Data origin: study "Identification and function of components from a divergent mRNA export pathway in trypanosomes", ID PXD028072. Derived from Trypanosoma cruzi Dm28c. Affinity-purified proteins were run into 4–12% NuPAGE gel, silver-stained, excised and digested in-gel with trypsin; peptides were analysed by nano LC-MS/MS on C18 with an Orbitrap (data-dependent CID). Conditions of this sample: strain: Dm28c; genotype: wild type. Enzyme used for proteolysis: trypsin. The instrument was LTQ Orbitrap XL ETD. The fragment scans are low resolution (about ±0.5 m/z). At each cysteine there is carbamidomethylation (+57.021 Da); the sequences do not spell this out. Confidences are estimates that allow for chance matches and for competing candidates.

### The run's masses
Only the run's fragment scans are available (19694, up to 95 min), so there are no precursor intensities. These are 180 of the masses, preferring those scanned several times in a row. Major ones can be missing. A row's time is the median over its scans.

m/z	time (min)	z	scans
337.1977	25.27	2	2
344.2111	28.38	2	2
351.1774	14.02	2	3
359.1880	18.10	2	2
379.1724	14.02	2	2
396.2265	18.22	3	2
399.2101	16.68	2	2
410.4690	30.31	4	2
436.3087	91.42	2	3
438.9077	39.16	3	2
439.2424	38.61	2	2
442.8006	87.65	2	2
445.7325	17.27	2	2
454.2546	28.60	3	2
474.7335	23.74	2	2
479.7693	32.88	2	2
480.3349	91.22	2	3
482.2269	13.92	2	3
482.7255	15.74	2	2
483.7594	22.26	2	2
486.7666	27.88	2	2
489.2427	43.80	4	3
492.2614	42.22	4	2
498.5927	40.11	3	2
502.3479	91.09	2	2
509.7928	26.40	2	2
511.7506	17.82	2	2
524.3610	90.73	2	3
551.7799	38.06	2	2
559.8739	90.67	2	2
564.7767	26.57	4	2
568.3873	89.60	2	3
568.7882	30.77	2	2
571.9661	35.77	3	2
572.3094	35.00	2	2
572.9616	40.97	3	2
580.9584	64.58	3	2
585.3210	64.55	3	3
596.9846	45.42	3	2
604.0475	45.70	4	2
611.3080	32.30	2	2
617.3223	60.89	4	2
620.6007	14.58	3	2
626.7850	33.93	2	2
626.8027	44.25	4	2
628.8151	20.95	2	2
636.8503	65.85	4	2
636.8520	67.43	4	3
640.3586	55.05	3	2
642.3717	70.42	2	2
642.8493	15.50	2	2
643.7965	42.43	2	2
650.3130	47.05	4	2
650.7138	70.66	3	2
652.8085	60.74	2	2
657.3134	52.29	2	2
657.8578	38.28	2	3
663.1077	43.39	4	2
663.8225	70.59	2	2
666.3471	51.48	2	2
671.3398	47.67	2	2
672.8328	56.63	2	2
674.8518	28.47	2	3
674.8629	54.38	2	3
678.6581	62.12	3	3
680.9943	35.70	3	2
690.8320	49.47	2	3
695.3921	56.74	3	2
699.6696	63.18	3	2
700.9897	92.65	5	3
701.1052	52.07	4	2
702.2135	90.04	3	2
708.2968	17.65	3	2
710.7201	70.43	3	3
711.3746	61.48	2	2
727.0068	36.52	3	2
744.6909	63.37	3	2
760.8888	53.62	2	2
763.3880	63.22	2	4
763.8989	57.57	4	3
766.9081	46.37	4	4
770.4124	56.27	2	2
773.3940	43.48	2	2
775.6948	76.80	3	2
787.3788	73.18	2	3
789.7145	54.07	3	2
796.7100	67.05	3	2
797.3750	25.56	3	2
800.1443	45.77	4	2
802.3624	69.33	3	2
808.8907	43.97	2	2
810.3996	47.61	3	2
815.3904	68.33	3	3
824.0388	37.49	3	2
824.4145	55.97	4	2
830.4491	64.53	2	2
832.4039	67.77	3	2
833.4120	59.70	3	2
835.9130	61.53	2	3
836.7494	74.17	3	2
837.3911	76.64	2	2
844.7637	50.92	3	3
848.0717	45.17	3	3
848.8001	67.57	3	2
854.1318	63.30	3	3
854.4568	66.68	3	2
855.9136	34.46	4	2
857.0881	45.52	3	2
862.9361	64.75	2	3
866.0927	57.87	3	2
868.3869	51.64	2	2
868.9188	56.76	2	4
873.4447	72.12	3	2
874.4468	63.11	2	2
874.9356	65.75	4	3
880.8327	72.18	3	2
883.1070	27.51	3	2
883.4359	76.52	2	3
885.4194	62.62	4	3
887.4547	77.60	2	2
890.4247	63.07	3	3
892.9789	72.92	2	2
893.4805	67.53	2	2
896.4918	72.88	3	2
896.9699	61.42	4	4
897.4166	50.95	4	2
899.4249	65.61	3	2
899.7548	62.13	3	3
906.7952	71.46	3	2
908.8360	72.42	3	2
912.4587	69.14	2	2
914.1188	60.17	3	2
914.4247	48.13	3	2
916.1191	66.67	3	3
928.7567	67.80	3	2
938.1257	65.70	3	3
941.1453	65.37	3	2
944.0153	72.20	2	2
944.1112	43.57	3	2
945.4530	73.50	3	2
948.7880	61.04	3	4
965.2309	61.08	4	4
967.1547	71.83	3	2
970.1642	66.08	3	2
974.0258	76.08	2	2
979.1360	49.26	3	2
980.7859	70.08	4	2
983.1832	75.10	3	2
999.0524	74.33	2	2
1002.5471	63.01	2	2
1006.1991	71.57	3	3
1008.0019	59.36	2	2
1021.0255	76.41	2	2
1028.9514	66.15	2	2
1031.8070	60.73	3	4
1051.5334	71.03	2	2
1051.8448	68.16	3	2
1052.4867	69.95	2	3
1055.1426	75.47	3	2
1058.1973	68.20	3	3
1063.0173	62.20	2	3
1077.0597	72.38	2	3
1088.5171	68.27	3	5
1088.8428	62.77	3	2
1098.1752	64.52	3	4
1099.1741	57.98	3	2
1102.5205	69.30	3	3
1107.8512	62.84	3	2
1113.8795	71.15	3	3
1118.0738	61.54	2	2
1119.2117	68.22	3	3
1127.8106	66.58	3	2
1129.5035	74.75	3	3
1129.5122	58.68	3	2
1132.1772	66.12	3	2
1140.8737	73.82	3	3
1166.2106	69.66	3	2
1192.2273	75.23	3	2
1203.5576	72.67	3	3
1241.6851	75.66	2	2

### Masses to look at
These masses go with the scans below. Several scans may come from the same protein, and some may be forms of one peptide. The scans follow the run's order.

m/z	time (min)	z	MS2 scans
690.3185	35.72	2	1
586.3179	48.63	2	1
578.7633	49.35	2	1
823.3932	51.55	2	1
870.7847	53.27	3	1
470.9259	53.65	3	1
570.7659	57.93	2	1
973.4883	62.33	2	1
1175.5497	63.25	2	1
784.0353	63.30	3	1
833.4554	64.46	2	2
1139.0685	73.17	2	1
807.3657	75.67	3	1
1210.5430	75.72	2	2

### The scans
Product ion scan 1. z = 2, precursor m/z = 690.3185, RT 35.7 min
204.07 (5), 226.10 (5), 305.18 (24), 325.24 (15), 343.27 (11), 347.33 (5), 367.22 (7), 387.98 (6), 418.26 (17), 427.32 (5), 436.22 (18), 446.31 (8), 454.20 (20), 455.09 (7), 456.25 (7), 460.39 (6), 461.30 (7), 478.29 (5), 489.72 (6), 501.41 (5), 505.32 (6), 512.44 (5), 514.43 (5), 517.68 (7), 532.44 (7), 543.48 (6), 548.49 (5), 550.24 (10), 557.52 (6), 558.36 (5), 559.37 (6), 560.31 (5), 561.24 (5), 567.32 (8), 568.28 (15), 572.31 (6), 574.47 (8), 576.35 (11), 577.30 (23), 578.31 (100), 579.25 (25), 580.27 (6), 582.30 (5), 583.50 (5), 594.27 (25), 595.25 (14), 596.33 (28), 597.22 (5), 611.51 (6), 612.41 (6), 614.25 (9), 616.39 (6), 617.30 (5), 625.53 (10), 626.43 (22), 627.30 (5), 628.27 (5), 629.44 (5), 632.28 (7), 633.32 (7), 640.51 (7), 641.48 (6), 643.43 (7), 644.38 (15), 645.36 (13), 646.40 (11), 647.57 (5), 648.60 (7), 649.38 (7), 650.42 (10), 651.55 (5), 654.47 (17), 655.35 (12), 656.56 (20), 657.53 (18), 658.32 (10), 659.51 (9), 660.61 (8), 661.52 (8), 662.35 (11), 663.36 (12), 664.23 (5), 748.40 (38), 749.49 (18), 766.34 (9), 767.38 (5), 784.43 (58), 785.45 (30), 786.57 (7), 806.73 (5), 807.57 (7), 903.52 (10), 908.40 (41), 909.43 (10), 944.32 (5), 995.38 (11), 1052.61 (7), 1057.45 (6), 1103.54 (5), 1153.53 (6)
Best candidate: EPTGSCAVCITGK
Certainty: 0.99
Other contenders: none
Peak annotations: y2 204.07 | y3 305.18 | b4-H2O 367.22 | y4 418.26 | b5-H2O 454.20 | b5-H2O isotope 455.09 | y11++ 577.30 | y5 578.31 | y5 isotope 579.25 | b6-H2O 614.25 | b6 632.28 | y7 748.40 | y7 isotope 749.49 | y8 908.40 | y8 isotope 909.43 | b9-H2O 944.32 | y9 995.38 | b10-H2O 1057.45 | y11 1153.53

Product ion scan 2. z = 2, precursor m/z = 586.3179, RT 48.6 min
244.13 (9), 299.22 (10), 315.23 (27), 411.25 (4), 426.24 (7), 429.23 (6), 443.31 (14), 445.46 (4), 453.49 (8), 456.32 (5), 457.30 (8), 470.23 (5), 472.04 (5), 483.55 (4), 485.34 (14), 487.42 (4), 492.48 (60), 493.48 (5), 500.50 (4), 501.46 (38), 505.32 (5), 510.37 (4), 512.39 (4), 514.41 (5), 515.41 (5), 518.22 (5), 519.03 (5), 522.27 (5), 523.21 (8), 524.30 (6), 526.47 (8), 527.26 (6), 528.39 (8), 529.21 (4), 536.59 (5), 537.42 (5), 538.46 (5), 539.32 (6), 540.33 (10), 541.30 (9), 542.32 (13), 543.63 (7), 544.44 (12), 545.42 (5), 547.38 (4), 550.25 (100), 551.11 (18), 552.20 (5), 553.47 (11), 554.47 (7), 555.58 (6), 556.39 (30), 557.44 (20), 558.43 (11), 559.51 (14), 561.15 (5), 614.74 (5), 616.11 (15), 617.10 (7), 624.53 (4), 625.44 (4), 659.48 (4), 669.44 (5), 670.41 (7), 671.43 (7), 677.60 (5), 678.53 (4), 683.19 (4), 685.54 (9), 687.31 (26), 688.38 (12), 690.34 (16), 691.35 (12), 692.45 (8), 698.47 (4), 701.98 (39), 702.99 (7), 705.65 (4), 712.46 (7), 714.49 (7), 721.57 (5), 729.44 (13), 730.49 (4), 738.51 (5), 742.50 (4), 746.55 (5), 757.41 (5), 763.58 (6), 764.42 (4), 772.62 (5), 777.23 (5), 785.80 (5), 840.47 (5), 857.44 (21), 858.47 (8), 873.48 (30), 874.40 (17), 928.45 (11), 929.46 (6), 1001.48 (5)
Best candidate: VAQWMLQAPK
Certainty: 0.99
Other contenders: none
Peak annotations: y2 244.13 | b3 299.22 | y3 315.23 | y4-NH3 426.24 | y4 443.31 | a4 457.30 | b4 485.34 | y8++ 501.46 | y5-NH3 539.32 | y5 556.39 | y6-NH3 670.41 | y6 687.31 | y6 isotope 688.38 | b6-NH3 712.46 | b6 729.44 | b6 isotope 730.49 | b7-NH3 840.47 | b7 857.44 | b7 isotope 858.47 | y7 873.48 | y7 isotope 874.40 | b8 928.45 | b8 isotope 929.46 | y8 1001.48

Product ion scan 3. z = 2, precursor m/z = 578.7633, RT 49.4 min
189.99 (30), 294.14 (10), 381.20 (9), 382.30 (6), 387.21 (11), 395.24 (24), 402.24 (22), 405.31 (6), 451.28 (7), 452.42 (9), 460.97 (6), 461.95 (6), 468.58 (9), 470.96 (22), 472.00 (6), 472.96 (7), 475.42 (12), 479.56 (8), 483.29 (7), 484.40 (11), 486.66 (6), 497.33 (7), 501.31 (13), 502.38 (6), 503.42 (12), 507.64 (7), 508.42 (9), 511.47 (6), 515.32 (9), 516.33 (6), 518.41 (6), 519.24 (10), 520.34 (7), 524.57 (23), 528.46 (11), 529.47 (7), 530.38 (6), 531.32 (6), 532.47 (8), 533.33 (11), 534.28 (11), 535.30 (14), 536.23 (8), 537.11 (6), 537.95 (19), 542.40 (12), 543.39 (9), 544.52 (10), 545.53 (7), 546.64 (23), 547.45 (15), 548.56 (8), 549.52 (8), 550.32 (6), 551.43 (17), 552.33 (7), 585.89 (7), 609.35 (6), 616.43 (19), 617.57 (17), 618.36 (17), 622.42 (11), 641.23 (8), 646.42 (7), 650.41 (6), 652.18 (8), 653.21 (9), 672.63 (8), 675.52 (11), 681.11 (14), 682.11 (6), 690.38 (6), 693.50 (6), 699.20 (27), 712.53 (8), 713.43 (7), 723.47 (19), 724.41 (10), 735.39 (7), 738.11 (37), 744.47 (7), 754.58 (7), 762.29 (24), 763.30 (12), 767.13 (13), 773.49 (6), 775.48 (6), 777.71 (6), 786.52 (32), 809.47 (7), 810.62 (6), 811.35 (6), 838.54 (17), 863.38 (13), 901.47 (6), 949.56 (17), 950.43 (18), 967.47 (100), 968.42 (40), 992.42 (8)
Best candidate: (+42.01)-M(+15.99)EDTNLTFK
Certainty: 0.99
Other contenders: none
Peak annotations: b1 189.99 | y2 294.14 | y3 395.24 | y8++ 484.40 | y4 508.42 | b4 535.30 | y5 622.42 | y6 723.47 | y6 isotope 724.41 | b6 762.29 | b6 isotope 763.30 | y7 838.54 | b7 863.38 | y8-NH3 950.43 | y8 967.47 | y8 isotope 968.42 | b8-H2O 992.42

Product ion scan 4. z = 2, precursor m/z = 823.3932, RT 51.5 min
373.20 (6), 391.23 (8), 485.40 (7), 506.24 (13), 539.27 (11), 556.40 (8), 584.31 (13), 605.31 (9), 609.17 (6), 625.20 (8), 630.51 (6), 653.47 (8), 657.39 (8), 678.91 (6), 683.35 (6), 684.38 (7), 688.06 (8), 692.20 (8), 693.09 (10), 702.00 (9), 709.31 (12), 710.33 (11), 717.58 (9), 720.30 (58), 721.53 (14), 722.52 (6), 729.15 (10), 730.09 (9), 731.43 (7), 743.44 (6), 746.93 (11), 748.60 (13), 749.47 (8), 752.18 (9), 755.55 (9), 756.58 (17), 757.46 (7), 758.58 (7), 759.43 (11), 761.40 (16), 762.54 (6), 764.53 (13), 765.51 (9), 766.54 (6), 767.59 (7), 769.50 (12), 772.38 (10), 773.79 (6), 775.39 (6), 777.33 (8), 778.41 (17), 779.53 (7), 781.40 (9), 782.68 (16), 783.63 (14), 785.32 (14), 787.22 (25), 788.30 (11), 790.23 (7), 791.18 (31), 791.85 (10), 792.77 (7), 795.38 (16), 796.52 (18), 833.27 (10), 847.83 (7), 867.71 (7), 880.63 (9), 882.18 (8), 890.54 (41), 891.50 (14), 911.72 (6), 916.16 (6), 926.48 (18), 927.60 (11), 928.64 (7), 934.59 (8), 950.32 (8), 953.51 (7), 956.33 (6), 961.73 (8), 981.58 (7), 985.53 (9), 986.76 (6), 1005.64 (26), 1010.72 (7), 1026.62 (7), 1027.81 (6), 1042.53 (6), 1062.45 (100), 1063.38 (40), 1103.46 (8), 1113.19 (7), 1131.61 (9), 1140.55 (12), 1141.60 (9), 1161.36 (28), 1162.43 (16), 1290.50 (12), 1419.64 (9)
Best candidate: LLEEVGDGIDVDDEK
Certainty: 0.99
Other contenders: none
Peak annotations: y3-H2O 373.20 | y3 391.23 | b4 485.40 | y4 506.24 | a5 556.40 | b5 584.31 | y5 605.31 | y6 720.30 | b8-H2O 795.38 | y7 833.27 | y8 890.54 | y8 isotope 891.50 | b9 926.48 | b9 isotope 927.60 | y10 1062.45 | y10 isotope 1063.38 | b11 1140.55 | b11 isotope 1141.60 | y12 1290.50 | y13 1419.64

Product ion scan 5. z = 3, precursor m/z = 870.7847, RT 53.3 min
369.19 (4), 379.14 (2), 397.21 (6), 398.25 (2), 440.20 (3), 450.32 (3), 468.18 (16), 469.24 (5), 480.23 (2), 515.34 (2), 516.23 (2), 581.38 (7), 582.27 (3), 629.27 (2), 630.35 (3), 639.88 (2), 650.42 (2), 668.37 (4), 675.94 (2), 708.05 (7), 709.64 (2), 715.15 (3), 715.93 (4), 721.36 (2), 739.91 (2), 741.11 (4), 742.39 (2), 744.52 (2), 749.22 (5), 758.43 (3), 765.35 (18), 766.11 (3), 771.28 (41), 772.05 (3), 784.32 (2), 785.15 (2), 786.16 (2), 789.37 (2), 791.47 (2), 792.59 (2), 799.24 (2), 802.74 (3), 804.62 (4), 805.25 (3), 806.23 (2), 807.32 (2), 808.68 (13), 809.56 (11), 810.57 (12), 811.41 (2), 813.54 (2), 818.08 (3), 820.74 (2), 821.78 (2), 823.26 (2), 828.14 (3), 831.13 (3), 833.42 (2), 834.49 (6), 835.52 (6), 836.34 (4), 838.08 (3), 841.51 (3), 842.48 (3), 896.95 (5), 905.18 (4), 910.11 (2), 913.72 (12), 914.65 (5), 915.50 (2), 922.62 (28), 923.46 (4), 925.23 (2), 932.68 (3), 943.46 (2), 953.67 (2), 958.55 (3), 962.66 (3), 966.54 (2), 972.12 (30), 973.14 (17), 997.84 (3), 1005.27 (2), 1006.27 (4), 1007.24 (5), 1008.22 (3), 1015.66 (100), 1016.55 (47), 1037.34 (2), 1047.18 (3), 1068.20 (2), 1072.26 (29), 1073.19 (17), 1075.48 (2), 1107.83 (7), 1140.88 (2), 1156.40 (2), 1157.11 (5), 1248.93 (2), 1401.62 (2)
Best candidate: (-17.03)-QSTPALSVQVSDYALHTAKPTVEGK
Certainty: 0.90
Other contenders: none
Peak annotations: b4 397.21 | b4 isotope 398.25 | b5-H2O 450.32 | b5 468.18 | b5 isotope 469.24 | b6 581.38 | b6 isotope 582.27 | y6 630.35 | b7-H2O 650.42 | b7 668.37 | y13++ 708.05 | b14++ 715.93 | y7 758.43 | y14++ or y22-H2O+++ 765.35 | y22+++ 771.28 | y15++ 808.68 | y17-H2O++ or y9-NH3 913.72 | y17++ 922.62 | y18++ 972.12 | y19++ 1015.66 | y20++ 1072.26 | y21++ 1107.83

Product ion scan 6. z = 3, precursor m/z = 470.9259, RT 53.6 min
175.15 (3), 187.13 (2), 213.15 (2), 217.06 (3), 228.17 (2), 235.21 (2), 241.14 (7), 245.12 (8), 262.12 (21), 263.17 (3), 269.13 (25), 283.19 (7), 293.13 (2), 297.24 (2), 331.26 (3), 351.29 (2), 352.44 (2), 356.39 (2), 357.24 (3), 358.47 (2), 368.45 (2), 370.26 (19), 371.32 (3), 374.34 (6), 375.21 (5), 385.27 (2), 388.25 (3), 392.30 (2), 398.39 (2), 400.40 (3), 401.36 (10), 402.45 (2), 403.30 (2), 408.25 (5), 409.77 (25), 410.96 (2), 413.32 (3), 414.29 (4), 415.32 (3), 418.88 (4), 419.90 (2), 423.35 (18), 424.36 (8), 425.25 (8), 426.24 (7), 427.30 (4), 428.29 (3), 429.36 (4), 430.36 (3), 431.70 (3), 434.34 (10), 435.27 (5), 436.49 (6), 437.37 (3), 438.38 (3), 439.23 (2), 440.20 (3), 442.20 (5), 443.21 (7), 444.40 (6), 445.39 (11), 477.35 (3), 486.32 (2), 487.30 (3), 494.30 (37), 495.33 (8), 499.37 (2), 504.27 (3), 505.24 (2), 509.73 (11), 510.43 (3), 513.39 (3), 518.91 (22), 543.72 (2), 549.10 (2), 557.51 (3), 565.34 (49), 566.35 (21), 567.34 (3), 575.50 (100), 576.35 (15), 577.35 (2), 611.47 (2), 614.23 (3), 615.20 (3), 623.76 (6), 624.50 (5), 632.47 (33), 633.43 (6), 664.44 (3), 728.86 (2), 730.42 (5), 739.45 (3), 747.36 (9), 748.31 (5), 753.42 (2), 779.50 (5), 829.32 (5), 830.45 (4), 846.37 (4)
Best candidate: FNIEKDVAAYIK
Certainty: 0.99
Other contenders: none
Peak annotations: b2-NH3 245.12 | b2 262.12 | y3 423.35 | y8-H2O++ 445.39 | y4 494.30 | y4 isotope 495.33 | b4 504.27 | y9++ 518.91 | y5 565.34 | y5 isotope 566.35 | y10++ 575.50 | y11++ 632.47 | y6 664.44 | b6 747.36 | b6 isotope 748.31 | y7 779.50 | b7 846.37

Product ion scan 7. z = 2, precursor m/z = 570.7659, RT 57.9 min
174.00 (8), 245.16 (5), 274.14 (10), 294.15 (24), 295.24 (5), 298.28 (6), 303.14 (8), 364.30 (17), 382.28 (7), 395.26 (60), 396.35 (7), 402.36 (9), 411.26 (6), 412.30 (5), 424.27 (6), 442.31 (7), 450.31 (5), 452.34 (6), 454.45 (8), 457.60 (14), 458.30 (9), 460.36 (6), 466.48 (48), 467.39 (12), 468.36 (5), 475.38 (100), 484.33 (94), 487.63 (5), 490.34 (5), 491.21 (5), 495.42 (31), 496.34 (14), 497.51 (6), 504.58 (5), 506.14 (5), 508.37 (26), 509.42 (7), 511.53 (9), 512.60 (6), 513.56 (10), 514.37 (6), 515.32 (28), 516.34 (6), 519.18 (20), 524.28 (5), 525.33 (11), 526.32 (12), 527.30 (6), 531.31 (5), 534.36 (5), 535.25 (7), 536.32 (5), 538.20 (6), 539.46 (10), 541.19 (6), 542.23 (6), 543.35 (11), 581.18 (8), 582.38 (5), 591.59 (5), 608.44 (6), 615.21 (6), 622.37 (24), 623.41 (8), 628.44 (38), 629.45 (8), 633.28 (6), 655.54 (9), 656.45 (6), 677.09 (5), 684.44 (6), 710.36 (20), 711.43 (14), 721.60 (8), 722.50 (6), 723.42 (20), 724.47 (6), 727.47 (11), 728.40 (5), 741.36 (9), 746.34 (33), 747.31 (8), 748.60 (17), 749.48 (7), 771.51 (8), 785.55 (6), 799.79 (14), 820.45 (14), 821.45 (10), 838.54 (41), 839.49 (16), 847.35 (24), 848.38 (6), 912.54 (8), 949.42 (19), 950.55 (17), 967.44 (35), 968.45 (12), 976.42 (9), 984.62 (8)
Against scan 3, the neutral mass is about 15.99 Da lighter. Shared peaks include scan 3's y2, y3, y4, y5, y6, y7, y8 and y8++. Moved by the same mass: scan 3's b1 to 174.00, b4 to 519.18, b6 to 746.34, b7 to 847.35.
Best candidate: (+42.01)-MEDTNLTFK
Certainty: 0.99
Other contenders: none
Peak annotations: b1 174.00 | y2 294.15 | b2 303.14 | y3 395.26 | y3 isotope 396.35 | y8-H2O++ 475.38 | y8++ 484.33 | y4-H2O 490.34 | y4 508.37 | y4 isotope 509.42 | b4 519.18 | b5-H2O 615.21 | y5 622.37 | y5 isotope 623.41 | b5 633.28 | y6 723.42 | y6 isotope 724.47 | b6 746.34 | b6 isotope 747.31 | y7-H2O 820.45 | y7 838.54 | y7 isotope 839.49 | b7 847.35 | b7 isotope 848.38 | y8 967.44 | y8 isotope 968.45 | b8-H2O 976.42

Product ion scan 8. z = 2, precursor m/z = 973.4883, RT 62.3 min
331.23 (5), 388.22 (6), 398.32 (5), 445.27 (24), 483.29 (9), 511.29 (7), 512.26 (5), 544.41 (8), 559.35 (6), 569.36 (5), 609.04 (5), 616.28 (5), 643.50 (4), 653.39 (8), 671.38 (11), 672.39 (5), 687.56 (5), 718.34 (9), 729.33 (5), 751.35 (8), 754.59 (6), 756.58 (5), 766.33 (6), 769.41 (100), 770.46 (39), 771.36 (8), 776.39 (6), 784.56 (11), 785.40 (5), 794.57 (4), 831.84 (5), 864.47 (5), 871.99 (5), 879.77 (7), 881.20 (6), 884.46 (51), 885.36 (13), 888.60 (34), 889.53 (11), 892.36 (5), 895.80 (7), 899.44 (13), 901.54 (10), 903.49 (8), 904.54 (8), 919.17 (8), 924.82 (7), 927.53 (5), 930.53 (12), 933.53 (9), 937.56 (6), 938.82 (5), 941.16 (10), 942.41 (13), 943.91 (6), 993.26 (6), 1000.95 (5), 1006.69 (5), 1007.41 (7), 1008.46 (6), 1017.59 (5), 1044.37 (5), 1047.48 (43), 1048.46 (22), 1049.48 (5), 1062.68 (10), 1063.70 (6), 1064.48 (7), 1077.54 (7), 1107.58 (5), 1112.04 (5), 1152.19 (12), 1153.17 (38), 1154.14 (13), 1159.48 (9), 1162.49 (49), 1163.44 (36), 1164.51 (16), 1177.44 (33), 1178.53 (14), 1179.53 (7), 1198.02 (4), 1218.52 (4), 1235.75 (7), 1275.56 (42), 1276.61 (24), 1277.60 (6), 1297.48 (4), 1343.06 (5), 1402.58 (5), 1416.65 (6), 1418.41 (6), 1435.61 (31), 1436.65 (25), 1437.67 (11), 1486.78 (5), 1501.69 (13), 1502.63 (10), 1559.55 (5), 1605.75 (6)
Best candidate: GILGGLCLDYDPQVGGPSK
Certainty: 0.99
Other contenders: none
Peak annotations: y3 331.23 | y4 388.22 | b5 398.32 | y5 445.27 | a6 483.29 | b6 511.29 | y6 544.41 | b7-H2O 653.39 | b7 671.38 | y13++ 718.34 | y8-H2O 751.35 | y8 769.41 | y8 isotope 770.46 | b8 784.56 | b8 isotope 785.40 | y16++ 831.84 | y9 884.46 | y9 isotope 885.36 | y17++ 888.60 | b9 899.44 | y10 1047.48 | y10 isotope 1048.46 | b11-H2O 1159.48 | y11 1162.49 | y11 isotope 1163.44 | b11 1177.44 | b11 isotope 1178.53 | y12 1275.56 | y12 isotope 1276.61 | b13 1402.58 | y13 1435.61 | y13 isotope 1436.65 | b14 1501.69 | b14 isotope 1502.63 | y15 1605.75

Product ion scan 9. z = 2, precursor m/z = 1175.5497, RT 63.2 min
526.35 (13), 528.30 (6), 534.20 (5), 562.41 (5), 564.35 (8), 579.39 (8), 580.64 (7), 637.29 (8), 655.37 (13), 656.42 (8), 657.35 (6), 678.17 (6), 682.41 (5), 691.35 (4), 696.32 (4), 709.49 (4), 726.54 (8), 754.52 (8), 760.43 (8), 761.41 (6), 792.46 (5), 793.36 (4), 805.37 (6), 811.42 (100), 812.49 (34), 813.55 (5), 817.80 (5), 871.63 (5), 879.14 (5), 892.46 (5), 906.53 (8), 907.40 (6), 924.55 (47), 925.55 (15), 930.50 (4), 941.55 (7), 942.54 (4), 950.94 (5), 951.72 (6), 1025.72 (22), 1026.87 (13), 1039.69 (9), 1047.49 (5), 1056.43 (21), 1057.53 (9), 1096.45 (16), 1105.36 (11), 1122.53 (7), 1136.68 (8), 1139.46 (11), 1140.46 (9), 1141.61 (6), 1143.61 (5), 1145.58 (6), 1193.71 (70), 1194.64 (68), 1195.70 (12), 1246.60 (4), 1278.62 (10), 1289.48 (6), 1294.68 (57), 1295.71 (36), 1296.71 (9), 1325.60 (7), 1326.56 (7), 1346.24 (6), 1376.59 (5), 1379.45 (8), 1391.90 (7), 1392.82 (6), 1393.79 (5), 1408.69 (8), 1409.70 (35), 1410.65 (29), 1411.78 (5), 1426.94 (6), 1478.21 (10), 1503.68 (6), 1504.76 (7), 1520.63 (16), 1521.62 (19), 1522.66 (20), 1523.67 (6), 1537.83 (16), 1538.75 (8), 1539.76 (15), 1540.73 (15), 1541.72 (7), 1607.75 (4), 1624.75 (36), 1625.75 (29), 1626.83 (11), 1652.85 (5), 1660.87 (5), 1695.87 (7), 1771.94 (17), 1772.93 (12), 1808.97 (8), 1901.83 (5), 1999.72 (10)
Best candidate: YTANEFSQDTPATIGVEFMTK
Certainty: 0.99
Other contenders: none
Peak annotations: y4 526.35 | b5-NH3 562.41 | b5 579.39 | y5-H2O 637.29 | y5 655.37 | y6 754.52 | y14-H2O++ 760.43 | y7 811.42 | y7 isotope 812.49 | y8-H2O 906.53 | y8-H2O isotope 907.40 | y8 924.55 | y8 isotope 925.55 | b8 941.55 | b8 isotope 942.54 | y9 1025.72 | y9 isotope 1026.87 | b9 1056.43 | b9 isotope 1057.53 | b10-H2O 1139.46 | y11 1193.71 | y12 1294.68 | y12 isotope 1295.71 | b12 1325.60 | b12 isotope 1326.56 | b13-H2O 1408.69 | y13 1409.70 | y13 isotope 1410.65 | b14-NH3 1522.66 | b14-NH3 isotope 1523.67 | y14 1537.83 | y14 isotope 1538.75 | b14 1539.76 | b14 isotope 1540.73 | y15-NH3 1607.75 | y15 1624.75 | y15 isotope 1625.75 | b16 1695.87 | y16 1771.94 | y16 isotope 1772.93

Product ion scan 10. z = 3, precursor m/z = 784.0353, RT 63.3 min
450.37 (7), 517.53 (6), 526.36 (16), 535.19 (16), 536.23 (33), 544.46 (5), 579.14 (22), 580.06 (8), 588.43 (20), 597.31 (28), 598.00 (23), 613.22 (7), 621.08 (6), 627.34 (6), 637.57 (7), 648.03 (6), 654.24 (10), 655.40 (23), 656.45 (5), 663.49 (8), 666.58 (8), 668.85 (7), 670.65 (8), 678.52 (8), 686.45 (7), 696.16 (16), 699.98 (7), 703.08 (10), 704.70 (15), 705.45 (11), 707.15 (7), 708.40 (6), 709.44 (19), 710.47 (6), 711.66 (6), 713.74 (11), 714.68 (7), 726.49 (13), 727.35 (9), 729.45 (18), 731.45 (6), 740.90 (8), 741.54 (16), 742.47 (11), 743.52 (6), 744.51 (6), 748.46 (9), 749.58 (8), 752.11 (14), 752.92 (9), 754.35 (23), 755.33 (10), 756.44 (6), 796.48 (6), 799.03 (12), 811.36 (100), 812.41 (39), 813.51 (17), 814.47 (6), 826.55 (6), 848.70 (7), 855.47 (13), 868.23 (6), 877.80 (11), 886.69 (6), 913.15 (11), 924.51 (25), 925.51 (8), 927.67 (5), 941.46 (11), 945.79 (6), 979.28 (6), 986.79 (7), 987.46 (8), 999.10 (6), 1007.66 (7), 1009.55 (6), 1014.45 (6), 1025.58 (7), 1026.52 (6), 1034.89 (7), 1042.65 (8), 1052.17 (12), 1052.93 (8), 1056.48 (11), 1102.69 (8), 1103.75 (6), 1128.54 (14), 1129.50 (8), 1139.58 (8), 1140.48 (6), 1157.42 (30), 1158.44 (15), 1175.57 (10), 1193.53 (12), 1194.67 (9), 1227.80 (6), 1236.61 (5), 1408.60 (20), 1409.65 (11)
Same neutral mass as scan 9, in a different charge state and at about the same time. The peaks in common include scan 9's b9, y4, y5, y6, y7, y8, y9 and y11.
Best candidate: YTANEFSQDTPATIGVEFMTK
Certainty: 0.99
Other contenders: none
Peak annotations: b4 450.37 | y4 526.36 | b5 or b10++ 579.14 | y11++ 597.31 | y12++ 648.03 | y5 655.40 | y5 isotope 656.45 | b12++ 663.49 | b6-H2O 708.40 | b13++ 713.74 | b6 726.49 | y6 754.35 | y6 isotope 755.33 | b15++ 799.03 | y7 811.36 | y7 isotope 812.41 | y16++ 886.69 | b17++ 913.15 | y8 924.51 | y8 isotope 925.51 | b8 941.46 | y9 1025.58 | b19++ 1052.17 | b9 1056.48 | b20++ 1102.69 | b10 1157.42 | b10 isotope 1158.44 | y11 1193.53 | y11 isotope 1194.67 | b13-H2O 1408.60

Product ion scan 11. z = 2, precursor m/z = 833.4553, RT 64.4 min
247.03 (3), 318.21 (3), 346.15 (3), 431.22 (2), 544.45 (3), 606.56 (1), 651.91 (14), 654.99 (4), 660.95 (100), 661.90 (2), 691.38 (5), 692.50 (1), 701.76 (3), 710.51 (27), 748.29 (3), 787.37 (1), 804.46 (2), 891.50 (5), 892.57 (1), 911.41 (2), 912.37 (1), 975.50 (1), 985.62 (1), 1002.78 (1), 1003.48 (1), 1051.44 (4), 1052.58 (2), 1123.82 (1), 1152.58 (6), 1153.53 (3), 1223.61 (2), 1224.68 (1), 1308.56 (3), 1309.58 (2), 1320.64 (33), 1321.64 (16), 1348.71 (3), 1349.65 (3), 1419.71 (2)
Best candidate: VFVPATCSIFLIGNK
Certainty: 0.99
Other contenders: none
Peak annotations: b2 247.03 | b3 346.15 | y4 431.22 | y5 544.45 | y12-H2O++ 651.91 | y12++ 660.95 | y6 691.38 | y6 isotope 692.50 | y13++ 710.51 | y8 891.50 | y8 isotope 892.57 | b9 975.50 | y9 1051.44 | y9 isotope 1052.58 | y10 1152.58 | y10 isotope 1153.53 | y11 1223.61 | y11 isotope 1224.68 | y12 1320.64 | y12 isotope 1321.64 | b12 1348.71

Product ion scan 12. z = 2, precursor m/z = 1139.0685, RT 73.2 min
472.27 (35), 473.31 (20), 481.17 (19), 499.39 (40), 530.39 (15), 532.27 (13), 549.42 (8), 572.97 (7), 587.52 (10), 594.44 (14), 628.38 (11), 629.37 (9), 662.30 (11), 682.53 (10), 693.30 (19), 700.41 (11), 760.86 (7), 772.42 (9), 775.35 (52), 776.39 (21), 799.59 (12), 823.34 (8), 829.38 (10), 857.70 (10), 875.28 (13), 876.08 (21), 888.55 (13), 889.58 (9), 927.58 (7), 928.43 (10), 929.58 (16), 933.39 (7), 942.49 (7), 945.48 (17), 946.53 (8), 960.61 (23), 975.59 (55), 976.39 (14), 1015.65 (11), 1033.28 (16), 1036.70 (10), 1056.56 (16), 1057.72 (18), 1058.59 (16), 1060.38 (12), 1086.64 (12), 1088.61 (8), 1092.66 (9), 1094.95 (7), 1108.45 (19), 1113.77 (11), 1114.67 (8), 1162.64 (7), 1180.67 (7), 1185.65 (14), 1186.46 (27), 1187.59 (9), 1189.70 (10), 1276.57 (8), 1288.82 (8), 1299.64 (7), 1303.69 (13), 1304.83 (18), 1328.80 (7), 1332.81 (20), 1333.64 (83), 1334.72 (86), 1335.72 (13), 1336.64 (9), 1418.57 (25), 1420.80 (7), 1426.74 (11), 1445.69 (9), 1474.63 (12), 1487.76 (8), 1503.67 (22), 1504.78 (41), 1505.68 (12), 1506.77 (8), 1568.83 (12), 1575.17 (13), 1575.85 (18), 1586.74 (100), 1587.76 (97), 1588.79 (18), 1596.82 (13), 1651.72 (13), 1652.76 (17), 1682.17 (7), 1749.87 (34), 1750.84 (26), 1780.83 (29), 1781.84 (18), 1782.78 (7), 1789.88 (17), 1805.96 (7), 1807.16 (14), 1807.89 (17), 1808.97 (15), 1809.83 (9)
Best candidate: LFAEDQAGIFEDLENLPEVK
Certainty: 0.75
Other contenders: none of these - 0.25
Peak annotations: y4 472.27 | b7 775.35 | b7 isotope 776.39 | b9-H2O 927.58 | b9-NH3 928.43 | b9 945.48 | b9 isotope 946.53 | y9 1056.56 | b10 1092.66 | y10 1185.65 | y11 1332.81 | y12 1445.69 | b16 1805.96

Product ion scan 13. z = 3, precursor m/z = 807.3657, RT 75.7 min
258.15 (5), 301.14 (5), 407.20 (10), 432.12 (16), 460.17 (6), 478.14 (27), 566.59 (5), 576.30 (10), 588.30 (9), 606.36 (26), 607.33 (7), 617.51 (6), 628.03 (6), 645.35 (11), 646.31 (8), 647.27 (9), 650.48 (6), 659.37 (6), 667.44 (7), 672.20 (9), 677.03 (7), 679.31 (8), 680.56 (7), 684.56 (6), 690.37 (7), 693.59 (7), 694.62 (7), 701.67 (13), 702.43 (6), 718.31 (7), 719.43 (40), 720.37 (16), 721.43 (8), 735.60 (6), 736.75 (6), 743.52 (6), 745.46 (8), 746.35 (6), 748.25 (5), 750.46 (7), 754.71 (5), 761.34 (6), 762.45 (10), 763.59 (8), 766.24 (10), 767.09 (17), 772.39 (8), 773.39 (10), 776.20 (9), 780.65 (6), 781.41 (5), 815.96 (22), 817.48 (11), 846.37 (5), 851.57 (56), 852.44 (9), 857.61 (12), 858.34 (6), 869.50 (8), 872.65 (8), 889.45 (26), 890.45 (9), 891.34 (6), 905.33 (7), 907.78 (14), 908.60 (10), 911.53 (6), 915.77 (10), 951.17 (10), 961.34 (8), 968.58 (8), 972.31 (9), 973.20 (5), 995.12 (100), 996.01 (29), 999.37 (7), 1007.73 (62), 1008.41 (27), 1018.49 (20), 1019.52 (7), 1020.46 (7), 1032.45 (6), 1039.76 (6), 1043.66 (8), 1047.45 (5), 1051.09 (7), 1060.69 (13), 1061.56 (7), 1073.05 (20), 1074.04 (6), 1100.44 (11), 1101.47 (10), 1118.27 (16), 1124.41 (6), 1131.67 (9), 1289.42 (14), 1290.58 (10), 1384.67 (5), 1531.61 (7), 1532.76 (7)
Best candidate: NADMPEDMQADAIEVALQAMEK
Certainty: 0.99
Other contenders: none
Peak annotations: y2-H2O 258.15 | b3 301.14 | y3 407.20 | b4 432.12 | y4-H2O 460.17 | y4 478.14 | y5-H2O 588.30 | y5 606.36 | y5 isotope 607.33 | b12++ 645.35 | y12++ 659.37 | b13++ 701.67 | y6 719.43 | y6 isotope 720.37 | b14++ 766.24 | y7-H2O 772.39 | y7-NH3 or b7 773.39 | b15++ 815.96 | b16++ 851.57 | y8 889.45 | y8 isotope 890.45 | b17++ 907.78 | b18++ 972.31 | y18++ 995.12 | b19++ 1007.73 | y9 1018.49 | y9 isotope 1019.52 | b9 1032.45 | y19++ 1060.69 | b20++ 1073.05 | y20++ 1118.27 | y10 1131.67 | b12 1289.42 | b12 isotope 1290.58 | b14 1531.61 | b14 isotope 1532.76

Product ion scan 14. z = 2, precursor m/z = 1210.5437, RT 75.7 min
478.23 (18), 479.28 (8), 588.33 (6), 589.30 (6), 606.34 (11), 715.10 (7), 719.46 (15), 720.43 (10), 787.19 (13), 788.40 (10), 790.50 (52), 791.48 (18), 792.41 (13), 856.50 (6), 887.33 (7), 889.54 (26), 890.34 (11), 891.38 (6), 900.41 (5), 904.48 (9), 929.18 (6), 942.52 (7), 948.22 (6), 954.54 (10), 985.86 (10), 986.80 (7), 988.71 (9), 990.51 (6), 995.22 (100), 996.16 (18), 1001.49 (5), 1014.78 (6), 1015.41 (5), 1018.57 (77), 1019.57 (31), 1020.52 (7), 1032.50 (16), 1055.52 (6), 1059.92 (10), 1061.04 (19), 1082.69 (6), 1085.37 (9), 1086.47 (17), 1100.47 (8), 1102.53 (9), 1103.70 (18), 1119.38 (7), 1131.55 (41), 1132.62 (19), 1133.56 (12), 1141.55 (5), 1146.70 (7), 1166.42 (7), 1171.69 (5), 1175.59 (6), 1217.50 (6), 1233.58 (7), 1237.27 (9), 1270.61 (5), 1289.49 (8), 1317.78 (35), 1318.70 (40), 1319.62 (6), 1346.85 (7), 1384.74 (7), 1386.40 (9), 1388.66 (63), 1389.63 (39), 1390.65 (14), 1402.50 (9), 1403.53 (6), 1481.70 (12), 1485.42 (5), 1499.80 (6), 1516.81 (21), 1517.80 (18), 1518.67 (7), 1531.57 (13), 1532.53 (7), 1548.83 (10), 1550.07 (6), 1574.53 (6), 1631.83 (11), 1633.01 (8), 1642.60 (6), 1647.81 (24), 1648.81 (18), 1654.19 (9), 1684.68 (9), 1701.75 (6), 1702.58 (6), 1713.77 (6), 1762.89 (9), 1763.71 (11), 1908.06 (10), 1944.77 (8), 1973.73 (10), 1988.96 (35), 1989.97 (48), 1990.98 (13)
The same neutral mass as scan 13, in a different charge state and at about the same time. Recurring here: that scan's b14, y4, y5, y6, y8, y9, y10 and y18++.
Best candidate: NADMPEDMQADAIEVALQAMEK
Certainty: 0.99
Other contenders: none
Peak annotations: y4 478.23 | y4 isotope 479.28 | y5-H2O 588.33 | y5-NH3 589.30 | y5 606.34 | y6 719.46 | y7 790.50 | y7 isotope 791.48 | b8-NH3 887.33 | y8 889.54 | y8 isotope 890.34 | b8 904.48 | y18++ 995.22 | y9-NH3 1001.49 | b9-NH3 1015.41 | y9 1018.57 | y9 isotope 1019.57 | b9 1032.50 | b10-H2O 1085.37 | b10-NH3 1086.47 | y10 1131.55 | y10 isotope 1132.62 | b12 1289.49 | y12 1317.78 | b13-H2O 1384.74 | y13 1388.66 | y13 isotope 1389.63 | b13 1402.50 | b13 isotope 1403.53 | y14-NH3 1499.80 | y14 1516.81 | y14 isotope 1517.80 | b14 1531.57 | b14 isotope 1532.53 | y15 1647.81 | y15 isotope 1648.81 | b16-NH3 1684.68 | b16 1701.75 | b16 isotope 1702.58 | y16 1762.89 | y16 isotope 1763.71 | y18 1988.96 | y18 isotope 1989.97

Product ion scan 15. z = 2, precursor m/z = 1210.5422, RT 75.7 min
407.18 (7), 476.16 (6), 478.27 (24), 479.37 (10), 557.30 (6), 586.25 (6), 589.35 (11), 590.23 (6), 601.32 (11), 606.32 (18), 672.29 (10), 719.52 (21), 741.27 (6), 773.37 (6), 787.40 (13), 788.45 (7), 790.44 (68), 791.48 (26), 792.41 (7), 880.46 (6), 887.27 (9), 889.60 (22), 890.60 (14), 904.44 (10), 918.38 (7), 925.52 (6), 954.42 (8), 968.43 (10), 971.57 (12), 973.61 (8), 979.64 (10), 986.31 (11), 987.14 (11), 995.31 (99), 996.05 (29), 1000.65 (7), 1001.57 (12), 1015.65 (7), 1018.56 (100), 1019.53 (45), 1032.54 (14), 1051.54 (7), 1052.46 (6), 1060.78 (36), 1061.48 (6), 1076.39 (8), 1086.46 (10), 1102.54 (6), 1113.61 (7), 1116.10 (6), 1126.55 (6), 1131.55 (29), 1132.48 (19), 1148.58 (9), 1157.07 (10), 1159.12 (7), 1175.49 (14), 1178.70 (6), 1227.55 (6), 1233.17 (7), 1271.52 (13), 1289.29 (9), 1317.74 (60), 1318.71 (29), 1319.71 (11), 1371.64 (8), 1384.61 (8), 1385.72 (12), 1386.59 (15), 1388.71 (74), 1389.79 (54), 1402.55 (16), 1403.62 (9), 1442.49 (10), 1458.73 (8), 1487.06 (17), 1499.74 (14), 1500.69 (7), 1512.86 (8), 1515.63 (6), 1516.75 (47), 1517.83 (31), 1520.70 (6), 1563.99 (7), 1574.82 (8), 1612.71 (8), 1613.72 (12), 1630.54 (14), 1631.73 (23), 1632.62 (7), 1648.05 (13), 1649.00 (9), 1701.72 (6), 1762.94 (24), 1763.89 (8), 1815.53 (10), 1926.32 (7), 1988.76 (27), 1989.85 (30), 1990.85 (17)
Same precursor as scan 14 and at about the same time. The peaks in common include that scan's y8, y9, y10, y12, y13, y14, y16 and y18++.
Best candidate: NADMPEDMQADAIEVALQAMEK
Certainty: 0.99
Other contenders: none
Peak annotations: y3 407.18 | y4 478.27 | y4 isotope 479.37 | y5-NH3 589.35 | y5-NH3 isotope 590.23 | y5 606.32 | y6 719.52 | y7 790.44 | y7 isotope 791.48 | b8-NH3 887.27 | y8 889.60 | y8 isotope 890.60 | b8 904.44 | y18++ 995.31 | y9-H2O 1000.65 | y9-NH3 1001.57 | y9 1018.56 | y9 isotope 1019.53 | b9 1032.54 | y19-H2O++ 1051.54 | y19++ 1060.78 | b10-NH3 1086.46 | y10-H2O 1113.61 | y10 1131.55 | y10 isotope 1132.48 | b12-H2O 1271.52 | y12 1317.74 | y12 isotope 1318.71 | b13-H2O 1384.61 | y13 1388.71 | y13 isotope 1389.79 | b13 1402.55 | b13 isotope 1403.62 | y14-NH3 1499.74 | y14-NH3 isotope 1500.69 | y14 1516.75 | y14 isotope 1517.83 | b15-H2O 1612.71 | b15-NH3 1613.72 | b16 1701.72 | y16 1762.94 | y16 isotope 1763.89

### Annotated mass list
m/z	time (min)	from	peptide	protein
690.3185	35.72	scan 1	EPTGSCAVCITGK	Adenosine kinase (V5B941)
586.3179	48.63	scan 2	VAQWMLQAPK	Adenosine kinase (V5B941)
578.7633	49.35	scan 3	(+42.01)-M(+15.99)EDTNLTFK	Small GTP-binding protein Rab11 (V5BJM4)
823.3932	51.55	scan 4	LLEEVGDGIDVDDEK	Dynein (V5B145)
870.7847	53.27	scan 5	(-17.03)-QSTPALSVQVSDYALHTAKPTVEGK	Dynein (V5B145)
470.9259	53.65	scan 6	FNIEKDVAAYIK	Dynein light chain (V5BSX5)
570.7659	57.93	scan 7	(+42.01)-MEDTNLTFK	Small GTP-binding protein Rab11 (V5BJM4)
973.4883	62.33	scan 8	GILGGLCLDYDPQVGGPSK	Dynein (V5B145)
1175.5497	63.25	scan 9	YTANEFSQDTPATIGVEFMTK	Small GTP-binding protein Rab11 (V5BJM4)
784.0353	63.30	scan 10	YTANEFSQDTPATIGVEFMTK	Small GTP-binding protein Rab11 (V5BJM4)
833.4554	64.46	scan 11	VFVPATCSIFLIGNK	Small GTP-binding protein Rab11 (V5BJM4)
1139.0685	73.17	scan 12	LFAEDQAGIFEDLENLPEVK (uncertain)	Adenosine kinase (V5B941), if the peptide is right
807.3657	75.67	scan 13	NADMPEDMQADAIEVALQAMEK	Dynein light chain (V5BSX5)
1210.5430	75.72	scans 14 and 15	NADMPEDMQADAIEVALQAMEK	Dynein light chain (V5BSX5)

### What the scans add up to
- Scans 1 and 2: 2 peptides of Adenosine kinase (TCDM_01513, V5B941). These scans cover residues 70-79 and 117-129 of its 346 residues. Scan 12 may belong here too.
- Scans 3, 7, 9, 10 and 11: 3 peptides of Small GTP-binding protein Rab11 (TCDM_03285, V5BJM4). These scans cover residues 45-53, 71-91 and 151-165 of its 261 residues.
- Scans 4, 5 and 8: 3 peptides of Dynein (TCDM_04424, V5B145). These scans cover residues 325-343, 453-477 and 589-603 of its 603 residues.
- Scans 6, 13, 14 and 15: 2 peptides of Dynein light chain (TCDM_13942, V5BSX5). These scans cover residues 11-44 of its 90 residues.